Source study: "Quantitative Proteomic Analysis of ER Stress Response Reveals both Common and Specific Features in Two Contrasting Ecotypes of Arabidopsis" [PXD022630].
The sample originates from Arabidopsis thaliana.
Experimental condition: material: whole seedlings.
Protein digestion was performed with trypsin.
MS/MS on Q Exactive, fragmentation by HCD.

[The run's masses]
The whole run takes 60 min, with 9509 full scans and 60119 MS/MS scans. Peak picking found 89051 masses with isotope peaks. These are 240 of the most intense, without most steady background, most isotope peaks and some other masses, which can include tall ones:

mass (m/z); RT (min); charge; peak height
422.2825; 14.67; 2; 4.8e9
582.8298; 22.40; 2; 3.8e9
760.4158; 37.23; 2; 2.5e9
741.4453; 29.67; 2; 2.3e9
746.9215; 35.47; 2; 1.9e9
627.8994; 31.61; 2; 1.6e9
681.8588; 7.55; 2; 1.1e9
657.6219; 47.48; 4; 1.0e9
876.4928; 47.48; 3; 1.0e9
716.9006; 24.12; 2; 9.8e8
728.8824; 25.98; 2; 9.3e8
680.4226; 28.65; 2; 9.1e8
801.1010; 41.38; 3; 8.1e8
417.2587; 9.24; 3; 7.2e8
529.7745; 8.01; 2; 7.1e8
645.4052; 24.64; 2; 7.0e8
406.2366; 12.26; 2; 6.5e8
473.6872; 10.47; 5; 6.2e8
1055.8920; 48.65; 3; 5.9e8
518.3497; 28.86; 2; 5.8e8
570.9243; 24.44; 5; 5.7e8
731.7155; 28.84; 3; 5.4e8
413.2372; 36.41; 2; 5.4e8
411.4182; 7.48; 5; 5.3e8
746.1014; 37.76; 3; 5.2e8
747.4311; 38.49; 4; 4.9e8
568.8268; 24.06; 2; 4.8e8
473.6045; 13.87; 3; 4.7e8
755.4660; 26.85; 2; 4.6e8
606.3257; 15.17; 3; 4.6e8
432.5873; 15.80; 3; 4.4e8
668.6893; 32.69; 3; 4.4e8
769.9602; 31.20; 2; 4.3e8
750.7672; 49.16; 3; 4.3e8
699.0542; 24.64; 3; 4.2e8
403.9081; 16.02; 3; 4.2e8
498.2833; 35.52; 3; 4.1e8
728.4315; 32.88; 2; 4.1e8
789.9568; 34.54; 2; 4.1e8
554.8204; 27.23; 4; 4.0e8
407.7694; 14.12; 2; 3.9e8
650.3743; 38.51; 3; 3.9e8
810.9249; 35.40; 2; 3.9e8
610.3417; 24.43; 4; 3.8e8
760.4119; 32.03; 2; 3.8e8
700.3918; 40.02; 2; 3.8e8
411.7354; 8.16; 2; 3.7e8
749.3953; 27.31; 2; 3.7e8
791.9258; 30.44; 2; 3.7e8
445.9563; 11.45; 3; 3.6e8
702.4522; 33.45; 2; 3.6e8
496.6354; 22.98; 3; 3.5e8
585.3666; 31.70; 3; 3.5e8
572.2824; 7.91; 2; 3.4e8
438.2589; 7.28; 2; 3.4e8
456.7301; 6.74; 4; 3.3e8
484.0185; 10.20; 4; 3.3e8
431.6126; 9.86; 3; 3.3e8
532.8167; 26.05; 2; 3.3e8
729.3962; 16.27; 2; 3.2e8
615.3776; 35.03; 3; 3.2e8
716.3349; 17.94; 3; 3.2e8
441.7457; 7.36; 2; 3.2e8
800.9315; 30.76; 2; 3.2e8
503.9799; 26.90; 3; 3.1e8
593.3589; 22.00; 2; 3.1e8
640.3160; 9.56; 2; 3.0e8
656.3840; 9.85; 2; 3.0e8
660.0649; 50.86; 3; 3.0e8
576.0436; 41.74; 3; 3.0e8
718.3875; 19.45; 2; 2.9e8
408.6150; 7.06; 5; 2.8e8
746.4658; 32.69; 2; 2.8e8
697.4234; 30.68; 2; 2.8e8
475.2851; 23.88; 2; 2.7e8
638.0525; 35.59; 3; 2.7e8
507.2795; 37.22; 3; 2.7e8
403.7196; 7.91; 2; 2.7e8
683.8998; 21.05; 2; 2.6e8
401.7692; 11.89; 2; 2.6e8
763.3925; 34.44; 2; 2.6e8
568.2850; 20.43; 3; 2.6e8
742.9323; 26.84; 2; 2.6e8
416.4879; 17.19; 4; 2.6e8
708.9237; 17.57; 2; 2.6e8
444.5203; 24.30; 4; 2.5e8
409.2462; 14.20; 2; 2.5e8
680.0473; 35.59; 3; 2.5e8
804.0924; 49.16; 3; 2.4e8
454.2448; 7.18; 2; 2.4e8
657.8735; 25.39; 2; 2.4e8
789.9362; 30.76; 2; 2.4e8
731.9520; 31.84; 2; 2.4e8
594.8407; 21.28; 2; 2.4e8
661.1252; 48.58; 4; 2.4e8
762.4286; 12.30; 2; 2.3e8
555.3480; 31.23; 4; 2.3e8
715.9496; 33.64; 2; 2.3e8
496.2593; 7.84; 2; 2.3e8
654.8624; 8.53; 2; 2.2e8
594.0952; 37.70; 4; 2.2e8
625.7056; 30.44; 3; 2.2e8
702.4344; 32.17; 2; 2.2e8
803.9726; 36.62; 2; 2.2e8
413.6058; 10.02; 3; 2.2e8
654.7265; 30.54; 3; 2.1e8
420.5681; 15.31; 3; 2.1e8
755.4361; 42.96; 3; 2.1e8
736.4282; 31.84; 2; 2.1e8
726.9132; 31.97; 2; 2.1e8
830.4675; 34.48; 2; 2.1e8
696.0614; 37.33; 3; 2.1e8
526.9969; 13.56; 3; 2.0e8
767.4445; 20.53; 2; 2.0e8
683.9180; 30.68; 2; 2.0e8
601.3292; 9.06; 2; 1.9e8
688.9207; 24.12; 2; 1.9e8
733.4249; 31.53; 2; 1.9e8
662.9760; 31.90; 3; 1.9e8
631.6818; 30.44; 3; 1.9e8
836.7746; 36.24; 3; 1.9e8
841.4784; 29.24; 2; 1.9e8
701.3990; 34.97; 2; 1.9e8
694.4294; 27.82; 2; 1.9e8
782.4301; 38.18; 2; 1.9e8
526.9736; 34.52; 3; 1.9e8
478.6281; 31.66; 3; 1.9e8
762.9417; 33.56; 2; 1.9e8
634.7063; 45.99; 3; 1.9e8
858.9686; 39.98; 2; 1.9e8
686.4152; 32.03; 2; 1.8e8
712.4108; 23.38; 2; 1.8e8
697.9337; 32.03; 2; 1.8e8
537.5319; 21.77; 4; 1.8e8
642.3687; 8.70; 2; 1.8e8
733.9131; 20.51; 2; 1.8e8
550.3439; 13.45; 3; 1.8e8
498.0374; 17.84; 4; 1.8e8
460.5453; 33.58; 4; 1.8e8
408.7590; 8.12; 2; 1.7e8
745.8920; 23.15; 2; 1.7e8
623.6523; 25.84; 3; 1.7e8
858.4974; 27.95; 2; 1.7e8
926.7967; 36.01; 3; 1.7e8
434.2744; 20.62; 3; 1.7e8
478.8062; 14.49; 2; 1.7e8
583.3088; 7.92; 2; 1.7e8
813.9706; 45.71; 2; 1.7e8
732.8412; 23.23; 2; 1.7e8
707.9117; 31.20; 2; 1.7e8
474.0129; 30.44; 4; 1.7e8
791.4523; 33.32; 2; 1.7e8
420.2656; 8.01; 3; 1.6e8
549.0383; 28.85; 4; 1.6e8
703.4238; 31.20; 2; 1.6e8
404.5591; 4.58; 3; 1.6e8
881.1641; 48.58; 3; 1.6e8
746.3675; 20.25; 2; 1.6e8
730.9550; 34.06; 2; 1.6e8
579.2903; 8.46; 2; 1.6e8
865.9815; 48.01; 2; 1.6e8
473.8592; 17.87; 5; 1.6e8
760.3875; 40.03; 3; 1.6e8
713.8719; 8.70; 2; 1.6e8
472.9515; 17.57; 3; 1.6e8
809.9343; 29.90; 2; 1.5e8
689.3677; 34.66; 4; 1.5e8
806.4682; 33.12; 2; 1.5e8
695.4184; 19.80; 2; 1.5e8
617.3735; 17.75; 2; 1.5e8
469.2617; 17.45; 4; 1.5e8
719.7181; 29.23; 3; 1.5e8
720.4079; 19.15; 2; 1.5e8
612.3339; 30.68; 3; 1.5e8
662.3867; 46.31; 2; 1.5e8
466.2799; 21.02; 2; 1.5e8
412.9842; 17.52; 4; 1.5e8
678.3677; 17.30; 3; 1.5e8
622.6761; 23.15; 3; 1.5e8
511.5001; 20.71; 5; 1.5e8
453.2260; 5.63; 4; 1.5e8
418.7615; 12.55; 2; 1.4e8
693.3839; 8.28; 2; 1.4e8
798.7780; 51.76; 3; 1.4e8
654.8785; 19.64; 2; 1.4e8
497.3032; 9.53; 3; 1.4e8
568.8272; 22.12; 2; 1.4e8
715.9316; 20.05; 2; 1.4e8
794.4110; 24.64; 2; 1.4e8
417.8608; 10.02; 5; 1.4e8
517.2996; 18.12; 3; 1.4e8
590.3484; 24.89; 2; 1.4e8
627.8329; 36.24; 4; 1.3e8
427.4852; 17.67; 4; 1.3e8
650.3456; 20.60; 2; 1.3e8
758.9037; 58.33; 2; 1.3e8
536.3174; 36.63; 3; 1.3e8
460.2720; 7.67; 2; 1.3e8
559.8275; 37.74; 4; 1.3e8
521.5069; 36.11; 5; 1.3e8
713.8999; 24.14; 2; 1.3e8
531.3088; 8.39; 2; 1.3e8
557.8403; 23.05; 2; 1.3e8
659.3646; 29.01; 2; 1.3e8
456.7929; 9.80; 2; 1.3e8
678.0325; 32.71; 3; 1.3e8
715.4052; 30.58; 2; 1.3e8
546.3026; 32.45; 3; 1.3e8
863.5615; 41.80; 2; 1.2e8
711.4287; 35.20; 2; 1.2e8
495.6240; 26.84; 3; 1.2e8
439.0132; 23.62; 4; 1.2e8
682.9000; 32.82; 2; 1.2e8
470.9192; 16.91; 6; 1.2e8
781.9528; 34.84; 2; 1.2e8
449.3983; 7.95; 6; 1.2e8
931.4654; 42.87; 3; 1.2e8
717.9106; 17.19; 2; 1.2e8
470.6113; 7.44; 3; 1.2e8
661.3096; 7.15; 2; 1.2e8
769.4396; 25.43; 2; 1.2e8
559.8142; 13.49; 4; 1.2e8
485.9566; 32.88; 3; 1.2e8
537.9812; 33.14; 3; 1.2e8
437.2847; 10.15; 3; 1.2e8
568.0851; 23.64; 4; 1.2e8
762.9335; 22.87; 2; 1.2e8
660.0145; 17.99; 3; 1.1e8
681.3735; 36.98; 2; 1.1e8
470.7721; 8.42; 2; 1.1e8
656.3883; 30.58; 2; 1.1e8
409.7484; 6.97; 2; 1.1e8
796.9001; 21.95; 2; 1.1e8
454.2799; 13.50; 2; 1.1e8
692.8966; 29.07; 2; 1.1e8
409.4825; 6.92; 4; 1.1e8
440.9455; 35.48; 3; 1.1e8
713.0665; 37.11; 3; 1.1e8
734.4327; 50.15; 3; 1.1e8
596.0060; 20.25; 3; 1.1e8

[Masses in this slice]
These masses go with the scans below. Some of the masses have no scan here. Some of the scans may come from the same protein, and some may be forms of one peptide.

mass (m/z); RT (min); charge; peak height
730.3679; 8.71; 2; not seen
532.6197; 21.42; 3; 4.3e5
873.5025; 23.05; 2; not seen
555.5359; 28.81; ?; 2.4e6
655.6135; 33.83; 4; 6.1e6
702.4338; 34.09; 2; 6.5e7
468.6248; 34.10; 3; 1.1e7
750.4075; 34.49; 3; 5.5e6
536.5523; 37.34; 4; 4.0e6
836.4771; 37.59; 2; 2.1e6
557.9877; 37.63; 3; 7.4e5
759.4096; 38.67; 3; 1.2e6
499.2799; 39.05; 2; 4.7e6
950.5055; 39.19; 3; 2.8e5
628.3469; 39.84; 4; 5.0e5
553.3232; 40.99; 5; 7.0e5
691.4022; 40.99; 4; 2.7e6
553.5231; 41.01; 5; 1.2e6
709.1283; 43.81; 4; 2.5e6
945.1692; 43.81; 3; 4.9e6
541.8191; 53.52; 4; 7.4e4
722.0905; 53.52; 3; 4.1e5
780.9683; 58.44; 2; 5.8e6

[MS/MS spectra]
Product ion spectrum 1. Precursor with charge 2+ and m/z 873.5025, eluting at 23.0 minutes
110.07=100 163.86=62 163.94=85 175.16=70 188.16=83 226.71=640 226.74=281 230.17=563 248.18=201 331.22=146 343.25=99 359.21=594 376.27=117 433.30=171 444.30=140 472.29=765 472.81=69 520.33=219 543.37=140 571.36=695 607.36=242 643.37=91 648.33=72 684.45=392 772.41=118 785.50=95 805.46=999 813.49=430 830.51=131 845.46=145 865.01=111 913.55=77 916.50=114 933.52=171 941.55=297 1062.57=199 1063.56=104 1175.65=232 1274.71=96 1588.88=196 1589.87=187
Fragment assignments: y1 376.27, y2 433.30, y3 520.33, y4 607.36, y6 805.46, y7 933.52, y8 1062.57, y9 1175.65, y10 1274.71, b1 359.21, b2 472.29, b3 571.36, b4 684.45, b5 813.49, b6 941.55, y7-NH3 916.50, a1 331.22, a2 444.30, a3 543.37, a5 785.50, a6 913.55, precursor-NH3 2+ 865.01, intact tag 230.17, y8 isotope 1063.56
Suggested sequence: (tmt)-ELVLEQPTSSGK(tmt) (almost certain, 99%)

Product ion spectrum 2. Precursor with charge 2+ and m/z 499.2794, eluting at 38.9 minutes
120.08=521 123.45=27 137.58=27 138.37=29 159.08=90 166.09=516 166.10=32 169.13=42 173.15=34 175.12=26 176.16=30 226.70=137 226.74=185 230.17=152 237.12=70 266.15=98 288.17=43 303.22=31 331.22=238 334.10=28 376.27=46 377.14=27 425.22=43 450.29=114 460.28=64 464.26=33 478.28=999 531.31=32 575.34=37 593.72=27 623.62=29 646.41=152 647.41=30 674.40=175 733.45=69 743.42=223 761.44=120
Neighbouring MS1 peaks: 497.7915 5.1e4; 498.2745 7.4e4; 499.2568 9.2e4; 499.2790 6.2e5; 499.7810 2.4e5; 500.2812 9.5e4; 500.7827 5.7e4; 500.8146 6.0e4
Fragment assignments: y1 166.09, y2 237.12, b1 331.22, b2 478.28, b3 575.34, b4 674.40, b5 761.44, b2-H2O 460.28, b5-H2O 743.42, a1 303.22, a2 450.29, a4 646.41, a5 733.45, internal-SA 159.08, imm F 120.08, intact tag 230.17, a4 isotope 647.41
Suggested sequence: (tmt)-TFPVSAF (almost certain, 99%)

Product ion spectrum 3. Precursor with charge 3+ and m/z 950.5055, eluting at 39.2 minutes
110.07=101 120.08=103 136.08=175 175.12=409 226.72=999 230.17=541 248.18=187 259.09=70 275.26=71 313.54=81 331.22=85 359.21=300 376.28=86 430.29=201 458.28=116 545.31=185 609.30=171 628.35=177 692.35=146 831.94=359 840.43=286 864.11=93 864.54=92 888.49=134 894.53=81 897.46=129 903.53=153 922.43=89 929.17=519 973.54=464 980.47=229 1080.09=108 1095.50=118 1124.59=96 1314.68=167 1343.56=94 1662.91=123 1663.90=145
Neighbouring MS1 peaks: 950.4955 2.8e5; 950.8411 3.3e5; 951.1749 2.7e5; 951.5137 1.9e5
Fragment assignments: y1 175.12, y5 609.30, y8 980.47, y9 1095.50, y12 1662.91, y12 2+ 831.94, y13 2+ 888.49, y15 2+ 973.54, b1 359.21, b2 458.28, b3 545.31, b4 692.35, b4-CH4SO 628.35, a1 331.22, a2 430.29, internal-EE 259.09, imm Y 136.08, intact tag 230.17, y12 isotope 1663.90
Suggested sequence: (tmt)-EVSM(ox)PNGLLPLK(tmt)DIEEVGYDR as its M+1 isotope (about even, 50%); or (tmt)-EVSM(ox)PN(deam)GLLPLK(tmt)DIEEVGYDR (about even, 50%)
Deamidation and a 13C precursor both add about 1 Da.

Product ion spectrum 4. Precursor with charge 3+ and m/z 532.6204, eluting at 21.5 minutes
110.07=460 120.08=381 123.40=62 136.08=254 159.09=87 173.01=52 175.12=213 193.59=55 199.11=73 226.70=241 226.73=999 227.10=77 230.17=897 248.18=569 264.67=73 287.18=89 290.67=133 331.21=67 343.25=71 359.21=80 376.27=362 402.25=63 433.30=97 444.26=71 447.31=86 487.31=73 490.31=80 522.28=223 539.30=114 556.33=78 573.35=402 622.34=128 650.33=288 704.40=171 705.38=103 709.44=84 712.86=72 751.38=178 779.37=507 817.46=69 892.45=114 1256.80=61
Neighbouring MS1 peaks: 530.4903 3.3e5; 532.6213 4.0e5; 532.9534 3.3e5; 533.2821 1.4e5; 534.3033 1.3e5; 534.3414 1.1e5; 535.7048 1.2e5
Fragment assignments: y1 376.27, y3 573.35, y3 2+ 287.18, y4 704.40, b1 359.21, b2 522.28, b3 650.33, b4 779.37, b5 892.45, y3-NH3 556.33, a1 331.21, a3 622.34, a4 751.38, imm Y 136.08, intact tag 230.17
Suggested sequence: (tmt)-EYQELMNT(-h2o)K(tmt) (highly likely, 90%)

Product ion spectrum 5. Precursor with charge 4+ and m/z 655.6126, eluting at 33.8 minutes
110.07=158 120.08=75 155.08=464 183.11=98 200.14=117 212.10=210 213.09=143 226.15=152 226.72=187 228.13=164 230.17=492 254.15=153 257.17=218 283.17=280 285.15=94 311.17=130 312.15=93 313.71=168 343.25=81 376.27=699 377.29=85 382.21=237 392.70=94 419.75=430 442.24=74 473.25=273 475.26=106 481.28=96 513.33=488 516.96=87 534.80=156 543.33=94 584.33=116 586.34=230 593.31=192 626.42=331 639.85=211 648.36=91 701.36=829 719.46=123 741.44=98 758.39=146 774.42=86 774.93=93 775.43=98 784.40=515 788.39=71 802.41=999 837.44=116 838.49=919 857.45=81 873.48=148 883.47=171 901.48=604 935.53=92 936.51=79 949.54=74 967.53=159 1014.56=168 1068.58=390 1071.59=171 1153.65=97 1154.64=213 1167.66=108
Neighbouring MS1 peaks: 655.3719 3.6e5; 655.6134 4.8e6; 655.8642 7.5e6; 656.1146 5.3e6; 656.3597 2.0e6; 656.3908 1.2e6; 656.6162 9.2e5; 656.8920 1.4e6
Fragment assignments: y1 376.27, y2 513.33, y2 2+ 257.17, y3 626.42, y3 2+ 313.71, y4 741.44, y5 838.49, y5 2+ 419.75, y7 1068.58, y7 2+ 534.80, y8 1167.66, y8 2+ 584.33, y9 2+ 648.36, y12 2+ 774.93, y12 3+ 516.96, b2 473.25, b3 586.34, b4 701.36, b5 802.41, b6 901.48, b7 1014.56, b8 1071.59, y6-H2O 2+ 475.26, y9-NH3 2+ 639.85, b5-H2O 784.40, b6-H2O 883.47, a5 774.42, a6 873.48, internal-GP 155.08, internal-VQ-CO 200.14, internal-GPG 212.10, internal-PD 213.09, internal-VQ 228.13, internal-PGV 254.15, internal-GVQ 285.15, internal-GPGV 311.17, internal-PGVQ 382.21, internal-PGVQV 481.28, imm H 110.07, intact tag 230.17, y12 2+ isotope 775.43
Suggested sequence: (tmt)-NELDTVLGPGVQVTEPDLHK(tmt) (about even, 50%); or (tmt)-NEIDTVLGPGVQVTEPDLHK(tmt) (about even, 50%)
Mass alone cannot separate the I and L versions.
Likely co-fragmented peptide: (tmt)-FTDLMVK(tmt) [z=2] - b3 593.31, y4 719.46, b5 837.44, y6 935.53, b6 936.51

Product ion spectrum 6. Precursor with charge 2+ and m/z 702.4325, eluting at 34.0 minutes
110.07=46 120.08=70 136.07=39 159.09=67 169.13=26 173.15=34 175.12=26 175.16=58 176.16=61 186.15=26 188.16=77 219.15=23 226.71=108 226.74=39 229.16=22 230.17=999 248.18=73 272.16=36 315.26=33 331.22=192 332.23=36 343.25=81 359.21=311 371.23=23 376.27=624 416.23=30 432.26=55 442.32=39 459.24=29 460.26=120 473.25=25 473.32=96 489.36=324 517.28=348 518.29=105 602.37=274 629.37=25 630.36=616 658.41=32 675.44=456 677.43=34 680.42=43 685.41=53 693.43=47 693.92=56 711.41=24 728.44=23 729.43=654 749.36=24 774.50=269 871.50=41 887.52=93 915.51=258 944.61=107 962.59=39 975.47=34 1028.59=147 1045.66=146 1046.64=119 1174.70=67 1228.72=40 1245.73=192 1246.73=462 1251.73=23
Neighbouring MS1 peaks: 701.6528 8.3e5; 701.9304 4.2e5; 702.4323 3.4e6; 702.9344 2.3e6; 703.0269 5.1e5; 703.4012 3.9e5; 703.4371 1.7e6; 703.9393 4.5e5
Fragment assignments: y1 376.27, y2 489.36, y3 675.44, y4 774.50, y6 944.61, y7 1045.66, b1 359.21, b2 460.26, b3 517.28, b4 630.36, b5 729.43, b6 915.51, b7 1028.59, y3-NH3 658.41, a1 331.22, a2 432.26, a4 602.37, a6 887.52, precursor-H2O 2+ 693.43, precursor-NH3 2+ 693.92, internal-TGI 272.16, internal-TGIV 371.23, imm W 159.09, intact tag 230.17, b3 isotope 518.29
Suggested sequence: (tmt)-ETGIVWLK(tmt) (almost certain, 99%)

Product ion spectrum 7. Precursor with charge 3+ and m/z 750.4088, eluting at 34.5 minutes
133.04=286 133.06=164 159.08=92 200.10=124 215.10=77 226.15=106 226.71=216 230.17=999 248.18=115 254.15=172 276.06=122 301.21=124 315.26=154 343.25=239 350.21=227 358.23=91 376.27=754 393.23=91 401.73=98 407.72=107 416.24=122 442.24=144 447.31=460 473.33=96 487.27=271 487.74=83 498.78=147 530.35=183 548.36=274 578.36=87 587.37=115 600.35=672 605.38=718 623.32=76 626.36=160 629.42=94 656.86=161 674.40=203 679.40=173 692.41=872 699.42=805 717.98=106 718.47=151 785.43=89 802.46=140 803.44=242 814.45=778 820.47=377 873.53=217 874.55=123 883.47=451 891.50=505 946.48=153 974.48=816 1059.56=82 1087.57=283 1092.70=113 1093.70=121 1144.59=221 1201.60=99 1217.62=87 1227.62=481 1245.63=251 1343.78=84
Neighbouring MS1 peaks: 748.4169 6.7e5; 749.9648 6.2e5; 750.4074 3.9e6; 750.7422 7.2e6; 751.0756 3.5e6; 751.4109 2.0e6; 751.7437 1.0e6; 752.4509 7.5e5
Fragment assignments: y1 376.27, y2 447.31, y3 548.36, y4 605.38, y5 692.41, y6 820.47, y7 891.50, b1 358.23, b2 487.27, b3 600.35, b4 699.42, b5 814.45, b6 974.48, b7 1087.57, b8 1144.59, b9 1245.63, y3-H2O 530.35, y4-H2O 587.37, y5-H2O 674.40, y6-H2O 802.46, y6-NH3 803.44, y6-H2O 2+ 401.73, b9-H2O 1227.62, a6 946.48, a7 1059.56, a9 1217.62, internal-GT 159.08, internal-AQ 200.10, internal-VD 215.10, internal-DC(cam) 276.06, imm C(cam) 133.04, intact tag 230.17
Suggested sequence: (tmt)-QELVDC(cam)LGTIAQSGTAK(tmt) (almost certain, 99%)

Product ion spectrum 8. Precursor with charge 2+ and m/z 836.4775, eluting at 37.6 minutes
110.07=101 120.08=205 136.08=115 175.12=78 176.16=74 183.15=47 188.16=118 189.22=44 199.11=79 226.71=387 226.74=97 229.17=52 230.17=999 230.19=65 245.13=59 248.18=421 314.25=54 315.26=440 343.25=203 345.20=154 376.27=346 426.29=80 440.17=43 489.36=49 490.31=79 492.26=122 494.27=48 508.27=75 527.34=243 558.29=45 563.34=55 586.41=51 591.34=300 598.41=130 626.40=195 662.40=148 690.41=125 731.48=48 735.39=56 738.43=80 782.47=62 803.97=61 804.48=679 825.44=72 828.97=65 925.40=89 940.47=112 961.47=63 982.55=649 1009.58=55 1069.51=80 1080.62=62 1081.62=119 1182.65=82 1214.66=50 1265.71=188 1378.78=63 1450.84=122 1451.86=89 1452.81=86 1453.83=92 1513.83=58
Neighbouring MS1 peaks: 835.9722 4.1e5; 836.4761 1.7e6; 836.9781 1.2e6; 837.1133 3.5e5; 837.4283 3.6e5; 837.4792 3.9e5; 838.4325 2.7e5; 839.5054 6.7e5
Fragment assignments: y1 376.27, y2 490.31, y4 738.43, y6 982.55, b1 343.25, b3 591.34, b4 690.41, b7 1081.62, b8 1182.65, y9-CH4SO 1265.71, b2-CH4SO 426.29, b3-CH4SO 527.34, b4-CH4SO 626.40, a1 315.26, a3 563.34, precursor-CH4SO 2+ 804.48, imm F 120.08, intact tag 230.17
Suggested sequence: (tmt)-IM(ox)TVPFFTNK(tmt) (almost certain, 99%)

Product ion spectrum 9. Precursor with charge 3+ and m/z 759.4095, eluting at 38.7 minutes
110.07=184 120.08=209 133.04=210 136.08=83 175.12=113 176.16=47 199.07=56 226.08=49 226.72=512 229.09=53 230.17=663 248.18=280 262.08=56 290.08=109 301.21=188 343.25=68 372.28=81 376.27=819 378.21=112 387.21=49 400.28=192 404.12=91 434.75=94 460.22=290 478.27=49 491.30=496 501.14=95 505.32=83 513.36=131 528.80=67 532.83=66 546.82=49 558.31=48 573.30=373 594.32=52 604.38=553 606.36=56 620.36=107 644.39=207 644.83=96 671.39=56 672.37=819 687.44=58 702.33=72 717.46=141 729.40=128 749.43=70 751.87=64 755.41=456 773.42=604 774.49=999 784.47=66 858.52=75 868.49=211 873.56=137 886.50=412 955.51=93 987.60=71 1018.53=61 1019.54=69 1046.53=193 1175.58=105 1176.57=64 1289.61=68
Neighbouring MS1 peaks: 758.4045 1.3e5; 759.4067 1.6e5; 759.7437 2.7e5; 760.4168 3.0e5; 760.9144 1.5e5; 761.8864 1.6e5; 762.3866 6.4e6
Fragment assignments: y1 376.27, y2 491.30, y3 604.38, y4 717.46, y5 774.49, y6 873.56, y7 987.60, b2 460.22, b3 573.30, b4 672.37, b5 773.42, b6 886.50, b7 1046.53, b8 1175.58, b9 1289.61, b5-H2O 755.41, b6-H2O 868.49, a6 858.52, a7 1018.53, internal-NN 229.09, internal-C(cam)E-CO 262.08, internal-C(cam)E 290.08, internal-C(cam)EN 404.12, imm C(cam) 133.04, intact tag 230.17, a7 isotope 1019.54, b8 isotope 1176.57
Suggested sequence: (tmt)-DDLVTLC(cam)ENNVGLLDK(tmt) (almost certain, 99%)

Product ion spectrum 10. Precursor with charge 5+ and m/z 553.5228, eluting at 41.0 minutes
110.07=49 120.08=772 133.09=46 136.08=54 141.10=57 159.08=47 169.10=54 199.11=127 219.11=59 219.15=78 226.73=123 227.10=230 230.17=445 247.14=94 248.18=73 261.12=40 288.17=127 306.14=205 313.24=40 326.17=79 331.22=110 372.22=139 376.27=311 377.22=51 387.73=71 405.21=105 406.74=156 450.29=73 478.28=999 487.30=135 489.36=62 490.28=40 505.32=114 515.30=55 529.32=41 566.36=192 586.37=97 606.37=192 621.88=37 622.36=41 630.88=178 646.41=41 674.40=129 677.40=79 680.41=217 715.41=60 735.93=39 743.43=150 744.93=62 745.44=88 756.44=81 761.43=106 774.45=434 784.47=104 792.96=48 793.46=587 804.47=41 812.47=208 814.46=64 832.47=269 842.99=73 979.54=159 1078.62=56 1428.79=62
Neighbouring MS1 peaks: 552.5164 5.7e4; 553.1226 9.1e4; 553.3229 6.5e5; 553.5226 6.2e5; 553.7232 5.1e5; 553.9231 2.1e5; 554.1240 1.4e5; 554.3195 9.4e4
Fragment assignments: y1 376.27, y2 505.32, y3 606.37, y4 677.40, y5 774.45, y5 2+ 387.73, y6 2+ 566.36, y7 2+ 630.88, y8 2+ 680.41, y9 2+ 744.93, y10 2+ 793.46, y11 2+ 842.99, b1 331.22, b2 478.28, b4 674.40, b5 761.43, b6 832.47, b7 979.54, b8 1078.62, y2-H2O 487.30, y5-H2O 756.44, y7-H2O 2+ 621.88, y7-NH3 2+ 622.36, y9-H2O 2+ 735.93, b5-H2O 743.43, b6-H2O 814.46, a2 450.29, a4 646.41, a6 804.47, internal-PA-CO 141.10, internal-SA 159.08, internal-PA 169.10, internal-PE-CO 199.11, internal-AF 219.11, internal-FV-CO 219.15, internal-PE 227.10, internal-FV 247.14, internal-SAF 306.14, internal-VPE 326.17, internal-VSAF 405.21, internal-VEK(tmt) 586.37, internal-EVEK(tmt) 715.41, internal-PEVEK(tmt) 812.47, imm F 120.08, intact tag 230.17, y9 2+ isotope 745.44
Suggested sequence: (tmt)-TFPVSAFVVPEVEK(tmt)PATEK(tmt) as its M+1 isotope (almost certain, 99%)

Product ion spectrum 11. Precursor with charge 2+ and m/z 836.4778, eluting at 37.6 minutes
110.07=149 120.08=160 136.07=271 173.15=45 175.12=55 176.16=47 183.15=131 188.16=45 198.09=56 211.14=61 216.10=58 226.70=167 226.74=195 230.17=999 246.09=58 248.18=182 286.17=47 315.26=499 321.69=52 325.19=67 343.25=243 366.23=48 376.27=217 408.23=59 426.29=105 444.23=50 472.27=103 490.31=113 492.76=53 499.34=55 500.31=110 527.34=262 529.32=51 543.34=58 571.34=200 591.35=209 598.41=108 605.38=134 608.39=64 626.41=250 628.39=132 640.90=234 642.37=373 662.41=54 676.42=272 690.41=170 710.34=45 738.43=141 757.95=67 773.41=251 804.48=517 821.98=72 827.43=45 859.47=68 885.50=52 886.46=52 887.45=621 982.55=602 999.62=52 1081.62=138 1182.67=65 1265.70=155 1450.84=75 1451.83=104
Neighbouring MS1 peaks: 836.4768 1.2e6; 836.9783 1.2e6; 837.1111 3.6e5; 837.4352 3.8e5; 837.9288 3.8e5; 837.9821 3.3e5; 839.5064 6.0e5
The same precursor as scan 8 and at about the same time. The peaks in common include that scan's b1, b3, b4, b8, y1, y2, y4 and y6.
Fragment assignments: y1 376.27, y2 490.31, y4 738.43, y5 885.50, y6 982.55, b1 343.25, b3 591.35, b4 690.41, b8 1182.67, y9-CH4SO 1265.70, b2-CH4SO 426.29, b2-H2O 472.27, b3-CH4SO 527.34, b4-CH4SO 626.41, a1 315.26, a4 662.41, precursor-CH4SO 2+ 804.48, imm F 120.08, intact tag 230.17
Suggested sequence: (tmt)-IM(ox)TVPFFTNK(tmt) (almost certain, 99%)

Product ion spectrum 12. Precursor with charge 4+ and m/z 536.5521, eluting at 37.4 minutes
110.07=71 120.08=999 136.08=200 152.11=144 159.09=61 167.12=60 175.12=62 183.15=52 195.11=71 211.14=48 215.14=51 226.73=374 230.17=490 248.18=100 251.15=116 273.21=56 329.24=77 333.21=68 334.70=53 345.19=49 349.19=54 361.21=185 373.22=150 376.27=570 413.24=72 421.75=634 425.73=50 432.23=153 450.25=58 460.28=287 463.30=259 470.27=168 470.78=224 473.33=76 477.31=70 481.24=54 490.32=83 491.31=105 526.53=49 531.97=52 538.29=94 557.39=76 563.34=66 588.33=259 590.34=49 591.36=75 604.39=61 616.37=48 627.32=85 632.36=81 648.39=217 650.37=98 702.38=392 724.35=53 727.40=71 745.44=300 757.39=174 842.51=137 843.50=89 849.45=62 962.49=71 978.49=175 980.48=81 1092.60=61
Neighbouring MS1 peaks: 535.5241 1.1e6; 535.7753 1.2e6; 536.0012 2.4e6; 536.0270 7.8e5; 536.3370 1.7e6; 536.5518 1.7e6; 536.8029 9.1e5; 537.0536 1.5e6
Fragment assignments: y1 376.27, y2 463.30, y3 591.36, y4 648.39, y5 745.44, y5 2+ 373.22, y6 2+ 421.75, y7 2+ 470.27, b1 361.21, b2 460.28, b3 588.33, b4 702.38, b5 849.45, b6 978.49, a1 333.21, internal-PP-CO 167.12, internal-LP-CO 183.15, internal-PP 195.11, internal-LP 211.14, internal-PPPG 349.19, imm F 120.08, intact tag 230.17
Suggested sequence: (tmt)-MVQNFELLPPPGQSK(tmt) (almost certain, 99%)

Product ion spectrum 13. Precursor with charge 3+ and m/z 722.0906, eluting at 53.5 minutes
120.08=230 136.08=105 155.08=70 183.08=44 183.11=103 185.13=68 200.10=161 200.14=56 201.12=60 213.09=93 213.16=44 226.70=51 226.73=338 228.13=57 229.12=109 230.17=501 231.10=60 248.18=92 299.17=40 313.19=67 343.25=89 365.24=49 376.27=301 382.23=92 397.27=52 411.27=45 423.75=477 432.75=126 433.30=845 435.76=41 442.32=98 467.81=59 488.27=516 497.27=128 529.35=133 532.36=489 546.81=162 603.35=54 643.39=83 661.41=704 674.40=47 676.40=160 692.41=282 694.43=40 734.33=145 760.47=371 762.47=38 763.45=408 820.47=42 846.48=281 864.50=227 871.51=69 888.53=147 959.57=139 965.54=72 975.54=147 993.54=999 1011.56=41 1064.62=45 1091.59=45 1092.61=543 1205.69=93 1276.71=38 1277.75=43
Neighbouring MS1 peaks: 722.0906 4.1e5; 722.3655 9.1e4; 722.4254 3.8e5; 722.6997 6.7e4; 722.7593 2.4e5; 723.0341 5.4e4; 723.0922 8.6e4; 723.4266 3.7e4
Fragment assignments: y1 376.27, y2 433.30, y3 532.36, y4 661.41, y5 760.47, y6 888.53, y7 959.57, b1 343.25, b2 442.32, b3 529.35, b4 692.41, b5 763.45, b6 864.50, b7 993.54, b8 1092.61, b9 1205.69, y4-H2O 643.39, y6-NH3 871.51, y6-H2O 2+ 435.76, b4-H2O 674.40, b6-H2O 846.48, b7-H2O 975.54, a7 965.54, a8 1064.62, internal-IA 185.13, internal-AQ 200.10, internal-QV-CO 200.14, internal-EV-CO 201.12, internal-TE-H2O 213.09, internal-VI 213.16, internal-QV 228.13, internal-EV 229.12, internal-TE 231.10, internal-AQV 299.17, internal-IAQ 313.19, imm Y 136.08, intact tag 230.17
Suggested sequence: (tmt)-LVSYATEVIAQVEVGK(tmt) (almost certain, 99%)

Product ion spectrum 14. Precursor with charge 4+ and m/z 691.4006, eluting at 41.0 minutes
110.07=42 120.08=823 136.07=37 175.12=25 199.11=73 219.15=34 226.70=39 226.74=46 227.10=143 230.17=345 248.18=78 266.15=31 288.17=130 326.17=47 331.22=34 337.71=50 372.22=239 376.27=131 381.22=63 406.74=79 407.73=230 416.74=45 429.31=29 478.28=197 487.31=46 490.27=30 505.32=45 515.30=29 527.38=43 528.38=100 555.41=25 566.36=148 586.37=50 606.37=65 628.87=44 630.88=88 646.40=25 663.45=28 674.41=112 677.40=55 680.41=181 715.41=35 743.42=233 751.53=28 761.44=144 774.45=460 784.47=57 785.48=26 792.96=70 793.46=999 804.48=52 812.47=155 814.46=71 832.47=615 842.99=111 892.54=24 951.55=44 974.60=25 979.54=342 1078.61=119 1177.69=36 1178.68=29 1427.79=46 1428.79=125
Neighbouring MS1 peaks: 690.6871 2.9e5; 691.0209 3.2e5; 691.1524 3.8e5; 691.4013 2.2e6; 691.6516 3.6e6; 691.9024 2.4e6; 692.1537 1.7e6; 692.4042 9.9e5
Relative to scan 2, the neutral mass is about 1765.03 Da heavier. The peaks in common include that scan's b1, b2, b4 and b5.
Fragment assignments: y1 376.27, y2 505.32, y3 606.37, y4 677.40, y5 774.45, y6 2+ 566.36, y7 2+ 630.88, y8 2+ 680.41, y10 2+ 793.46, y11 2+ 842.99, b1 331.22, b2 478.28, b4 674.41, b5 761.44, b6 832.47, b7 979.54, b8 1078.61, b9 1177.69, y2-H2O 487.31, b5-H2O 743.42, b6-H2O 814.46, a6 804.48, a7 951.55, internal-PE-CO 199.11, internal-PE 227.10, internal-VPE 326.17, internal-VEK(tmt) 586.37, internal-EVEK(tmt) 715.41, internal-PEVEK(tmt) 812.47, imm F 120.08, intact tag 230.17, b9 isotope 1178.68
Suggested sequence: (tmt)-TFPVSAFVVPEVEK(tmt)PATEK(tmt) (almost certain, 99%)

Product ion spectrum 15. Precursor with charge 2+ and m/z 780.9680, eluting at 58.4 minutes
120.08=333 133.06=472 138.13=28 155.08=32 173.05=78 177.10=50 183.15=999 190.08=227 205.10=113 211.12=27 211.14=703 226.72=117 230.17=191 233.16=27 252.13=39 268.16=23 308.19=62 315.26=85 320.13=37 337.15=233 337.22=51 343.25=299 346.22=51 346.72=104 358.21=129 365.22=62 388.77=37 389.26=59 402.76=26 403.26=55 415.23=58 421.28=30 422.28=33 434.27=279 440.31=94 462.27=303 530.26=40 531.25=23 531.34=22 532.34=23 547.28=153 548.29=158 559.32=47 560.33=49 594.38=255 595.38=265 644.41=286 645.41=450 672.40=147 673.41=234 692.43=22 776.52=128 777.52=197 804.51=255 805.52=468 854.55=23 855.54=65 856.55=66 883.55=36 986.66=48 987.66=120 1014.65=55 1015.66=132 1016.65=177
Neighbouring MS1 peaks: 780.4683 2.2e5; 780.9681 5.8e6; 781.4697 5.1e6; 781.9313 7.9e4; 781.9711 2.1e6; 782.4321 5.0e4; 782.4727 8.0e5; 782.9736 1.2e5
Fragment assignments: y1 133.06, y2 190.08, y3 337.15, y5 547.28, b1 343.25, b2 440.31, b4 594.38, b6 804.51, b8 1014.65, y2-NH3 173.05, y3-NH3 320.13, y5-NH3 530.26, b7-H2O 883.55, a1 315.26, a6 776.52, a8 986.66, internal-PPG 252.13, internal-GPI 268.16, internal-PIP 308.19, internal-PIF 358.21, internal-PGPI 365.22, internal-PIFG 415.23, internal-PIPI 421.28, internal-PPGPI 462.27, internal-PPGPIP 559.32, imm F 120.08, intact tag 230.17
Suggested sequence: (tmt)-LPPGPIPIPIFGN (almost certain, 99%)

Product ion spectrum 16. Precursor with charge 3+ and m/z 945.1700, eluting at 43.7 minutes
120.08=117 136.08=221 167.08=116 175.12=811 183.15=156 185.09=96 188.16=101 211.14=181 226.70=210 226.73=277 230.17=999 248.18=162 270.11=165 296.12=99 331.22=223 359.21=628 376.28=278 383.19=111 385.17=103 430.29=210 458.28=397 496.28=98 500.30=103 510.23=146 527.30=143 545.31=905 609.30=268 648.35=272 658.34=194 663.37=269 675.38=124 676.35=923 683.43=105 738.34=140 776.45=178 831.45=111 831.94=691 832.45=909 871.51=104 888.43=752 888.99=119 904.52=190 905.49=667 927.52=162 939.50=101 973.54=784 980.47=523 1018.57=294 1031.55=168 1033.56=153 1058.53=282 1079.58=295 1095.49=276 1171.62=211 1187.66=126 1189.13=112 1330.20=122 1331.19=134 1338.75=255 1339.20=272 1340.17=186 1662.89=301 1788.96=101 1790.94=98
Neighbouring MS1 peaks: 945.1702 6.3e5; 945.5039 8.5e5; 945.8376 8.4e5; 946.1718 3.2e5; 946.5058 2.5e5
Fragment assignments: y1 175.12, y4 510.23, y5 609.30, y6 738.34, y8 980.47, y9 1095.49, y12 1662.89, y12 2+ 831.94, y15 2+ 973.54, y17 2+ 1079.58, b1 359.21, b2 458.28, b3 545.31, b4 676.35, b6 888.43, b8 1058.53, b9 1171.62, b13 2+ 927.52, b20 2+ 1330.20, b3-H2O 527.30, b4-H2O 658.34, a1 331.22, a2 430.29, a4 648.35, precursor-NH3 3+ 939.50, internal-LP-CO 183.15, internal-LP 211.14, internal-PN(deam)G 270.11, internal-PN(deam)GL 383.19, internal-PN(deam)GLL 496.28, internal-PLK(tmt)D 683.43, imm Y 136.08, intact tag 230.17, y12 2+ isotope 832.45
Suggested sequence: (tmt)-EVSMPN(deam)GLLPLK(tmt)DIEEVGYDR (almost certain, 98%)

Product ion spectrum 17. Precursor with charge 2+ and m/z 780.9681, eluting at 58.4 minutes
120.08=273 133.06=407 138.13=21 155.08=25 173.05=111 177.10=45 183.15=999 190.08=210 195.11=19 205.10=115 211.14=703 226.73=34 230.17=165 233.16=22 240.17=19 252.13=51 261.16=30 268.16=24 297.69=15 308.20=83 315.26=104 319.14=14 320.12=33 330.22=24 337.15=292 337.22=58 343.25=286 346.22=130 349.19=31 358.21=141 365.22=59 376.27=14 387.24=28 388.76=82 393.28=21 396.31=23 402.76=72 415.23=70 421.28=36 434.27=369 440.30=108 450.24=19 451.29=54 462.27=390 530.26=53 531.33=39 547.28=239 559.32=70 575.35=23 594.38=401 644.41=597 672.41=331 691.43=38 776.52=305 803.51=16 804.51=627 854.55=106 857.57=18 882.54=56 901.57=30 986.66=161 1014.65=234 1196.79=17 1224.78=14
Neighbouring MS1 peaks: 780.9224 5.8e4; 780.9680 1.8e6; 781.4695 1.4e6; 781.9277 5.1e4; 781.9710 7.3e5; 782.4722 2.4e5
The same precursor as scan 15 and at about the same time. The peaks in common include that scan's b2, b4, b6, b8, y1, y2, y3 and y5.
Fragment assignments: y1 133.06, y2 190.08, y3 337.15, y4 450.24, y5 547.28, b1 343.25, b2 440.30, b4 594.38, b5 691.43, b6 804.51, b7 901.57, b8 1014.65, b10 1224.78, y2-NH3 173.05, y3-H2O 319.14, y3-NH3 320.12, y5-NH3 530.26, a1 315.26, a6 776.52, a8 986.66, a10 1196.79, internal-PPG 252.13, internal-GPI 268.16, internal-PIP 308.20, internal-PPGP 349.19, internal-PIF 358.21, internal-PGPI 365.22, internal-PIFG 415.23, internal-PIPI 421.28, internal-PPGPI 462.27, internal-PPGPIP 559.32, internal-PGPIPI 575.35, imm F 120.08, intact tag 230.17
Suggested sequence: (tmt)-LPPGPIPIPIFGN (almost certain, 99%)

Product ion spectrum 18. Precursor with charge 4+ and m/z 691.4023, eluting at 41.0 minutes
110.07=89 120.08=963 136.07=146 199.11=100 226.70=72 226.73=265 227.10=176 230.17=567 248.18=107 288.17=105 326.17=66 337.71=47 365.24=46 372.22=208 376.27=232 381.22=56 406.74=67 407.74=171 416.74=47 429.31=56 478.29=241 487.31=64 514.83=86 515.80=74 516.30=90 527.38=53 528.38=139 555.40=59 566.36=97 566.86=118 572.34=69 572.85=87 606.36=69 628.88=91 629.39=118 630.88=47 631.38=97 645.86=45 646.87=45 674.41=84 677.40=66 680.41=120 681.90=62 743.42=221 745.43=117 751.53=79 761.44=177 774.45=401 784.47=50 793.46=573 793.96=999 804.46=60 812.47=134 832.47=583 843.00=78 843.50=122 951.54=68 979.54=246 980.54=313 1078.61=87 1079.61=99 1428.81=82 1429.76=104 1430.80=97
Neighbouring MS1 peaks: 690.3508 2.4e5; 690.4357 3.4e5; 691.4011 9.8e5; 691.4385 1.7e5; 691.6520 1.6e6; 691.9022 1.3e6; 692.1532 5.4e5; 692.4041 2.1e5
The same precursor as scan 14 and at about the same time. Recurring here: scan 14's y3, y4, y5, y6 2+, y7 2+, y8 2+, y10 2+ and y11 2+.
Fragment assignments: y1 376.27, y3 606.36, y4 677.40, y5 774.45, y6 2+ 566.36, y7 2+ 630.88, y8 2+ 680.41, y10 2+ 793.46, y11 2+ 843.00, b2 478.29, b4 674.41, b5 761.44, b6 832.47, b7 979.54, b8 1078.61, y2-H2O 487.31, y10-H2O 2+ 784.47, b5-H2O 743.42, a7 951.54, internal-PE-CO 199.11, internal-PE 227.10, internal-VPE 326.17, internal-PEVEK(tmt) 812.47, imm F 120.08, intact tag 230.17, y6 2+ isotope 566.86, y10 2+ isotope 793.96, y11 2+ isotope 843.50, b8 isotope 1079.61
Suggested sequence: (tmt)-TFPVSAFVVPEVEK(tmt)PATEK(tmt) (almost certain, 99%)

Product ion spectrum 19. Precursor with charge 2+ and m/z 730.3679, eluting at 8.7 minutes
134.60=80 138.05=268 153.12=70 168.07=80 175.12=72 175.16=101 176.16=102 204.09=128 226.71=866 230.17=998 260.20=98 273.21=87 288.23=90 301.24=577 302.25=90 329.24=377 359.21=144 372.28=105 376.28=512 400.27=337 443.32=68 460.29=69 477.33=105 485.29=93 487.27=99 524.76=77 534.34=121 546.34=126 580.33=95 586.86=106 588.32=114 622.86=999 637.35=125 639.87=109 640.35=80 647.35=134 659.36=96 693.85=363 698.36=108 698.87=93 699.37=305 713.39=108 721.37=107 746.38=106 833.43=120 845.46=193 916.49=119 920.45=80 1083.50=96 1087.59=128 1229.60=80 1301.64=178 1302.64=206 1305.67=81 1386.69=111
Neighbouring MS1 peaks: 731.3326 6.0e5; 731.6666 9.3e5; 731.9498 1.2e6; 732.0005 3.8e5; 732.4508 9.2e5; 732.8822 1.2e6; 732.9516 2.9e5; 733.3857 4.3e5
Fragment assignments: no assignments
Suggested sequence: no reliable match

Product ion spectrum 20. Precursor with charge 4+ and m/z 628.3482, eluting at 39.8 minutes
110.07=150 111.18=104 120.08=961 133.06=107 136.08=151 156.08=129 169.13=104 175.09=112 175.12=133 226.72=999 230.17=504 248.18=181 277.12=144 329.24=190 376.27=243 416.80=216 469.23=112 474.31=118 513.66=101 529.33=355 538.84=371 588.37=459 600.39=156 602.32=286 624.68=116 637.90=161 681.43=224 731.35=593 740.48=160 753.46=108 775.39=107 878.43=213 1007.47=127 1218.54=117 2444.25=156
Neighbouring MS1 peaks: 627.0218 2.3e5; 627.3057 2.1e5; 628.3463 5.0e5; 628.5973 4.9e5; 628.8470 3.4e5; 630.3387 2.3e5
Fragment assignments: y1 376.27, y3 2+ 416.80, y4 2+ 474.31, y5 2+ 538.84, y6 2+ 588.37, y7 2+ 637.90, y8 2+ 681.43, b3 602.32, b4 731.35, b5 878.43, b6 1007.47, b9-H2O 1218.54, internal-EF 277.12, imm F 120.08, intact tag 230.17
Suggested sequence: (tmt)-EGWEFEAASVVEDVK(tmt)K(tmt) (almost certain, 99%)

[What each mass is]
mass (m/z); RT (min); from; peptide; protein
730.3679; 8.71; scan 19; unlabelled; -
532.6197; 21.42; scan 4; (tmt)-EYQELMNT(-h2o)K(tmt); KRT5 of Homo sapiens (or a close relative), a contaminant
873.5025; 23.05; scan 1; (tmt)-ELVLEQPTSSGK(tmt); hypothetical protein (A0A178WAJ6)
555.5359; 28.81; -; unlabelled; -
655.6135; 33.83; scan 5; (tmt)-NELDTVLGPGVQVTEPDLHK(tmt) (I or L uncertain); CYP73A5
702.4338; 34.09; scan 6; (tmt)-ETGIVWLK(tmt); hypothetical protein (A0A178WAJ6)
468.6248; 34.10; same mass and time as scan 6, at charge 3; (tmt)-ETGIVWLK(tmt); hypothetical protein (A0A178WAJ6)
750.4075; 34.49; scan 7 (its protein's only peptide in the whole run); (tmt)-QELVDC(cam)LGTIAQSGTAK(tmt); HSP90-6 (rests on one peptide)
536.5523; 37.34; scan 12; (tmt)-MVQNFELLPPPGQSK(tmt); CYP73A5
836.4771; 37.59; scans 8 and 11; (tmt)-IM(ox)TVPFFTNK(tmt); CYP73A5
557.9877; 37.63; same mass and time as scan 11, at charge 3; (tmt)-IM(ox)TVPFFTNK(tmt); CYP73A5
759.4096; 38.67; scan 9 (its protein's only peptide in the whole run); (tmt)-DDLVTLC(cam)ENNVGLLDK(tmt); TPLATE (rests on one peptide)
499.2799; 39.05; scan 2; (tmt)-TFPVSAF; hypothetical protein (A0A178WAJ6)
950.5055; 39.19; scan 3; (tmt)-EVSM(ox)PNGLLPLK(tmt)DIEEVGYDR as its M+1 isotope (uncertain); hypothetical protein (A0A178WAJ6)
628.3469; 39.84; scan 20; (tmt)-EGWEFEAASVVEDVK(tmt)K(tmt); CYP73A5
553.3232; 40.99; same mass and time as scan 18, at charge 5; (tmt)-TFPVSAFVVPEVEK(tmt)PATEK(tmt); hypothetical protein (A0A178WAJ6)
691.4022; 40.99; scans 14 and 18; (tmt)-TFPVSAFVVPEVEK(tmt)PATEK(tmt); hypothetical protein (A0A178WAJ6)
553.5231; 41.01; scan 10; (tmt)-TFPVSAFVVPEVEK(tmt)PATEK(tmt) as its M+1 isotope; hypothetical protein (A0A178WAJ6)
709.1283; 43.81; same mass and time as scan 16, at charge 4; (tmt)-EVSMPN(deam)GLLPLK(tmt)DIEEVGYDR; hypothetical protein (A0A178WAJ6)
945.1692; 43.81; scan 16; (tmt)-EVSMPN(deam)GLLPLK(tmt)DIEEVGYDR; hypothetical protein (A0A178WAJ6)
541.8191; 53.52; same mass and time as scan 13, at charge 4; (tmt)-LVSYATEVIAQVEVGK(tmt); hypothetical protein (A0A178WAJ6)
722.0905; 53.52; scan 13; (tmt)-LVSYATEVIAQVEVGK(tmt); hypothetical protein (A0A178WAJ6)
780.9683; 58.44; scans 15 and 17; (tmt)-LPPGPIPIPIFGN; CYP73A5

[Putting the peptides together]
- Scans 1, 2, 3, 6, 10, 13, 14, 16 and 18: 6 peptides of hypothetical protein (At1g56580, A0A178WAJ6). These scans cover residues 31-59, 74-89, 109-120 and 132-150 of its 166 residues.
- Scans 5, 8, 11, 12, 15, 17 and 20: 5 peptides of Trans-cinnamate 4-monooxygenase (CYP73A5, P92994). These scans cover residues 33-45, 132-141, 148-163, 334-353 and 464-478 of its 505 residues.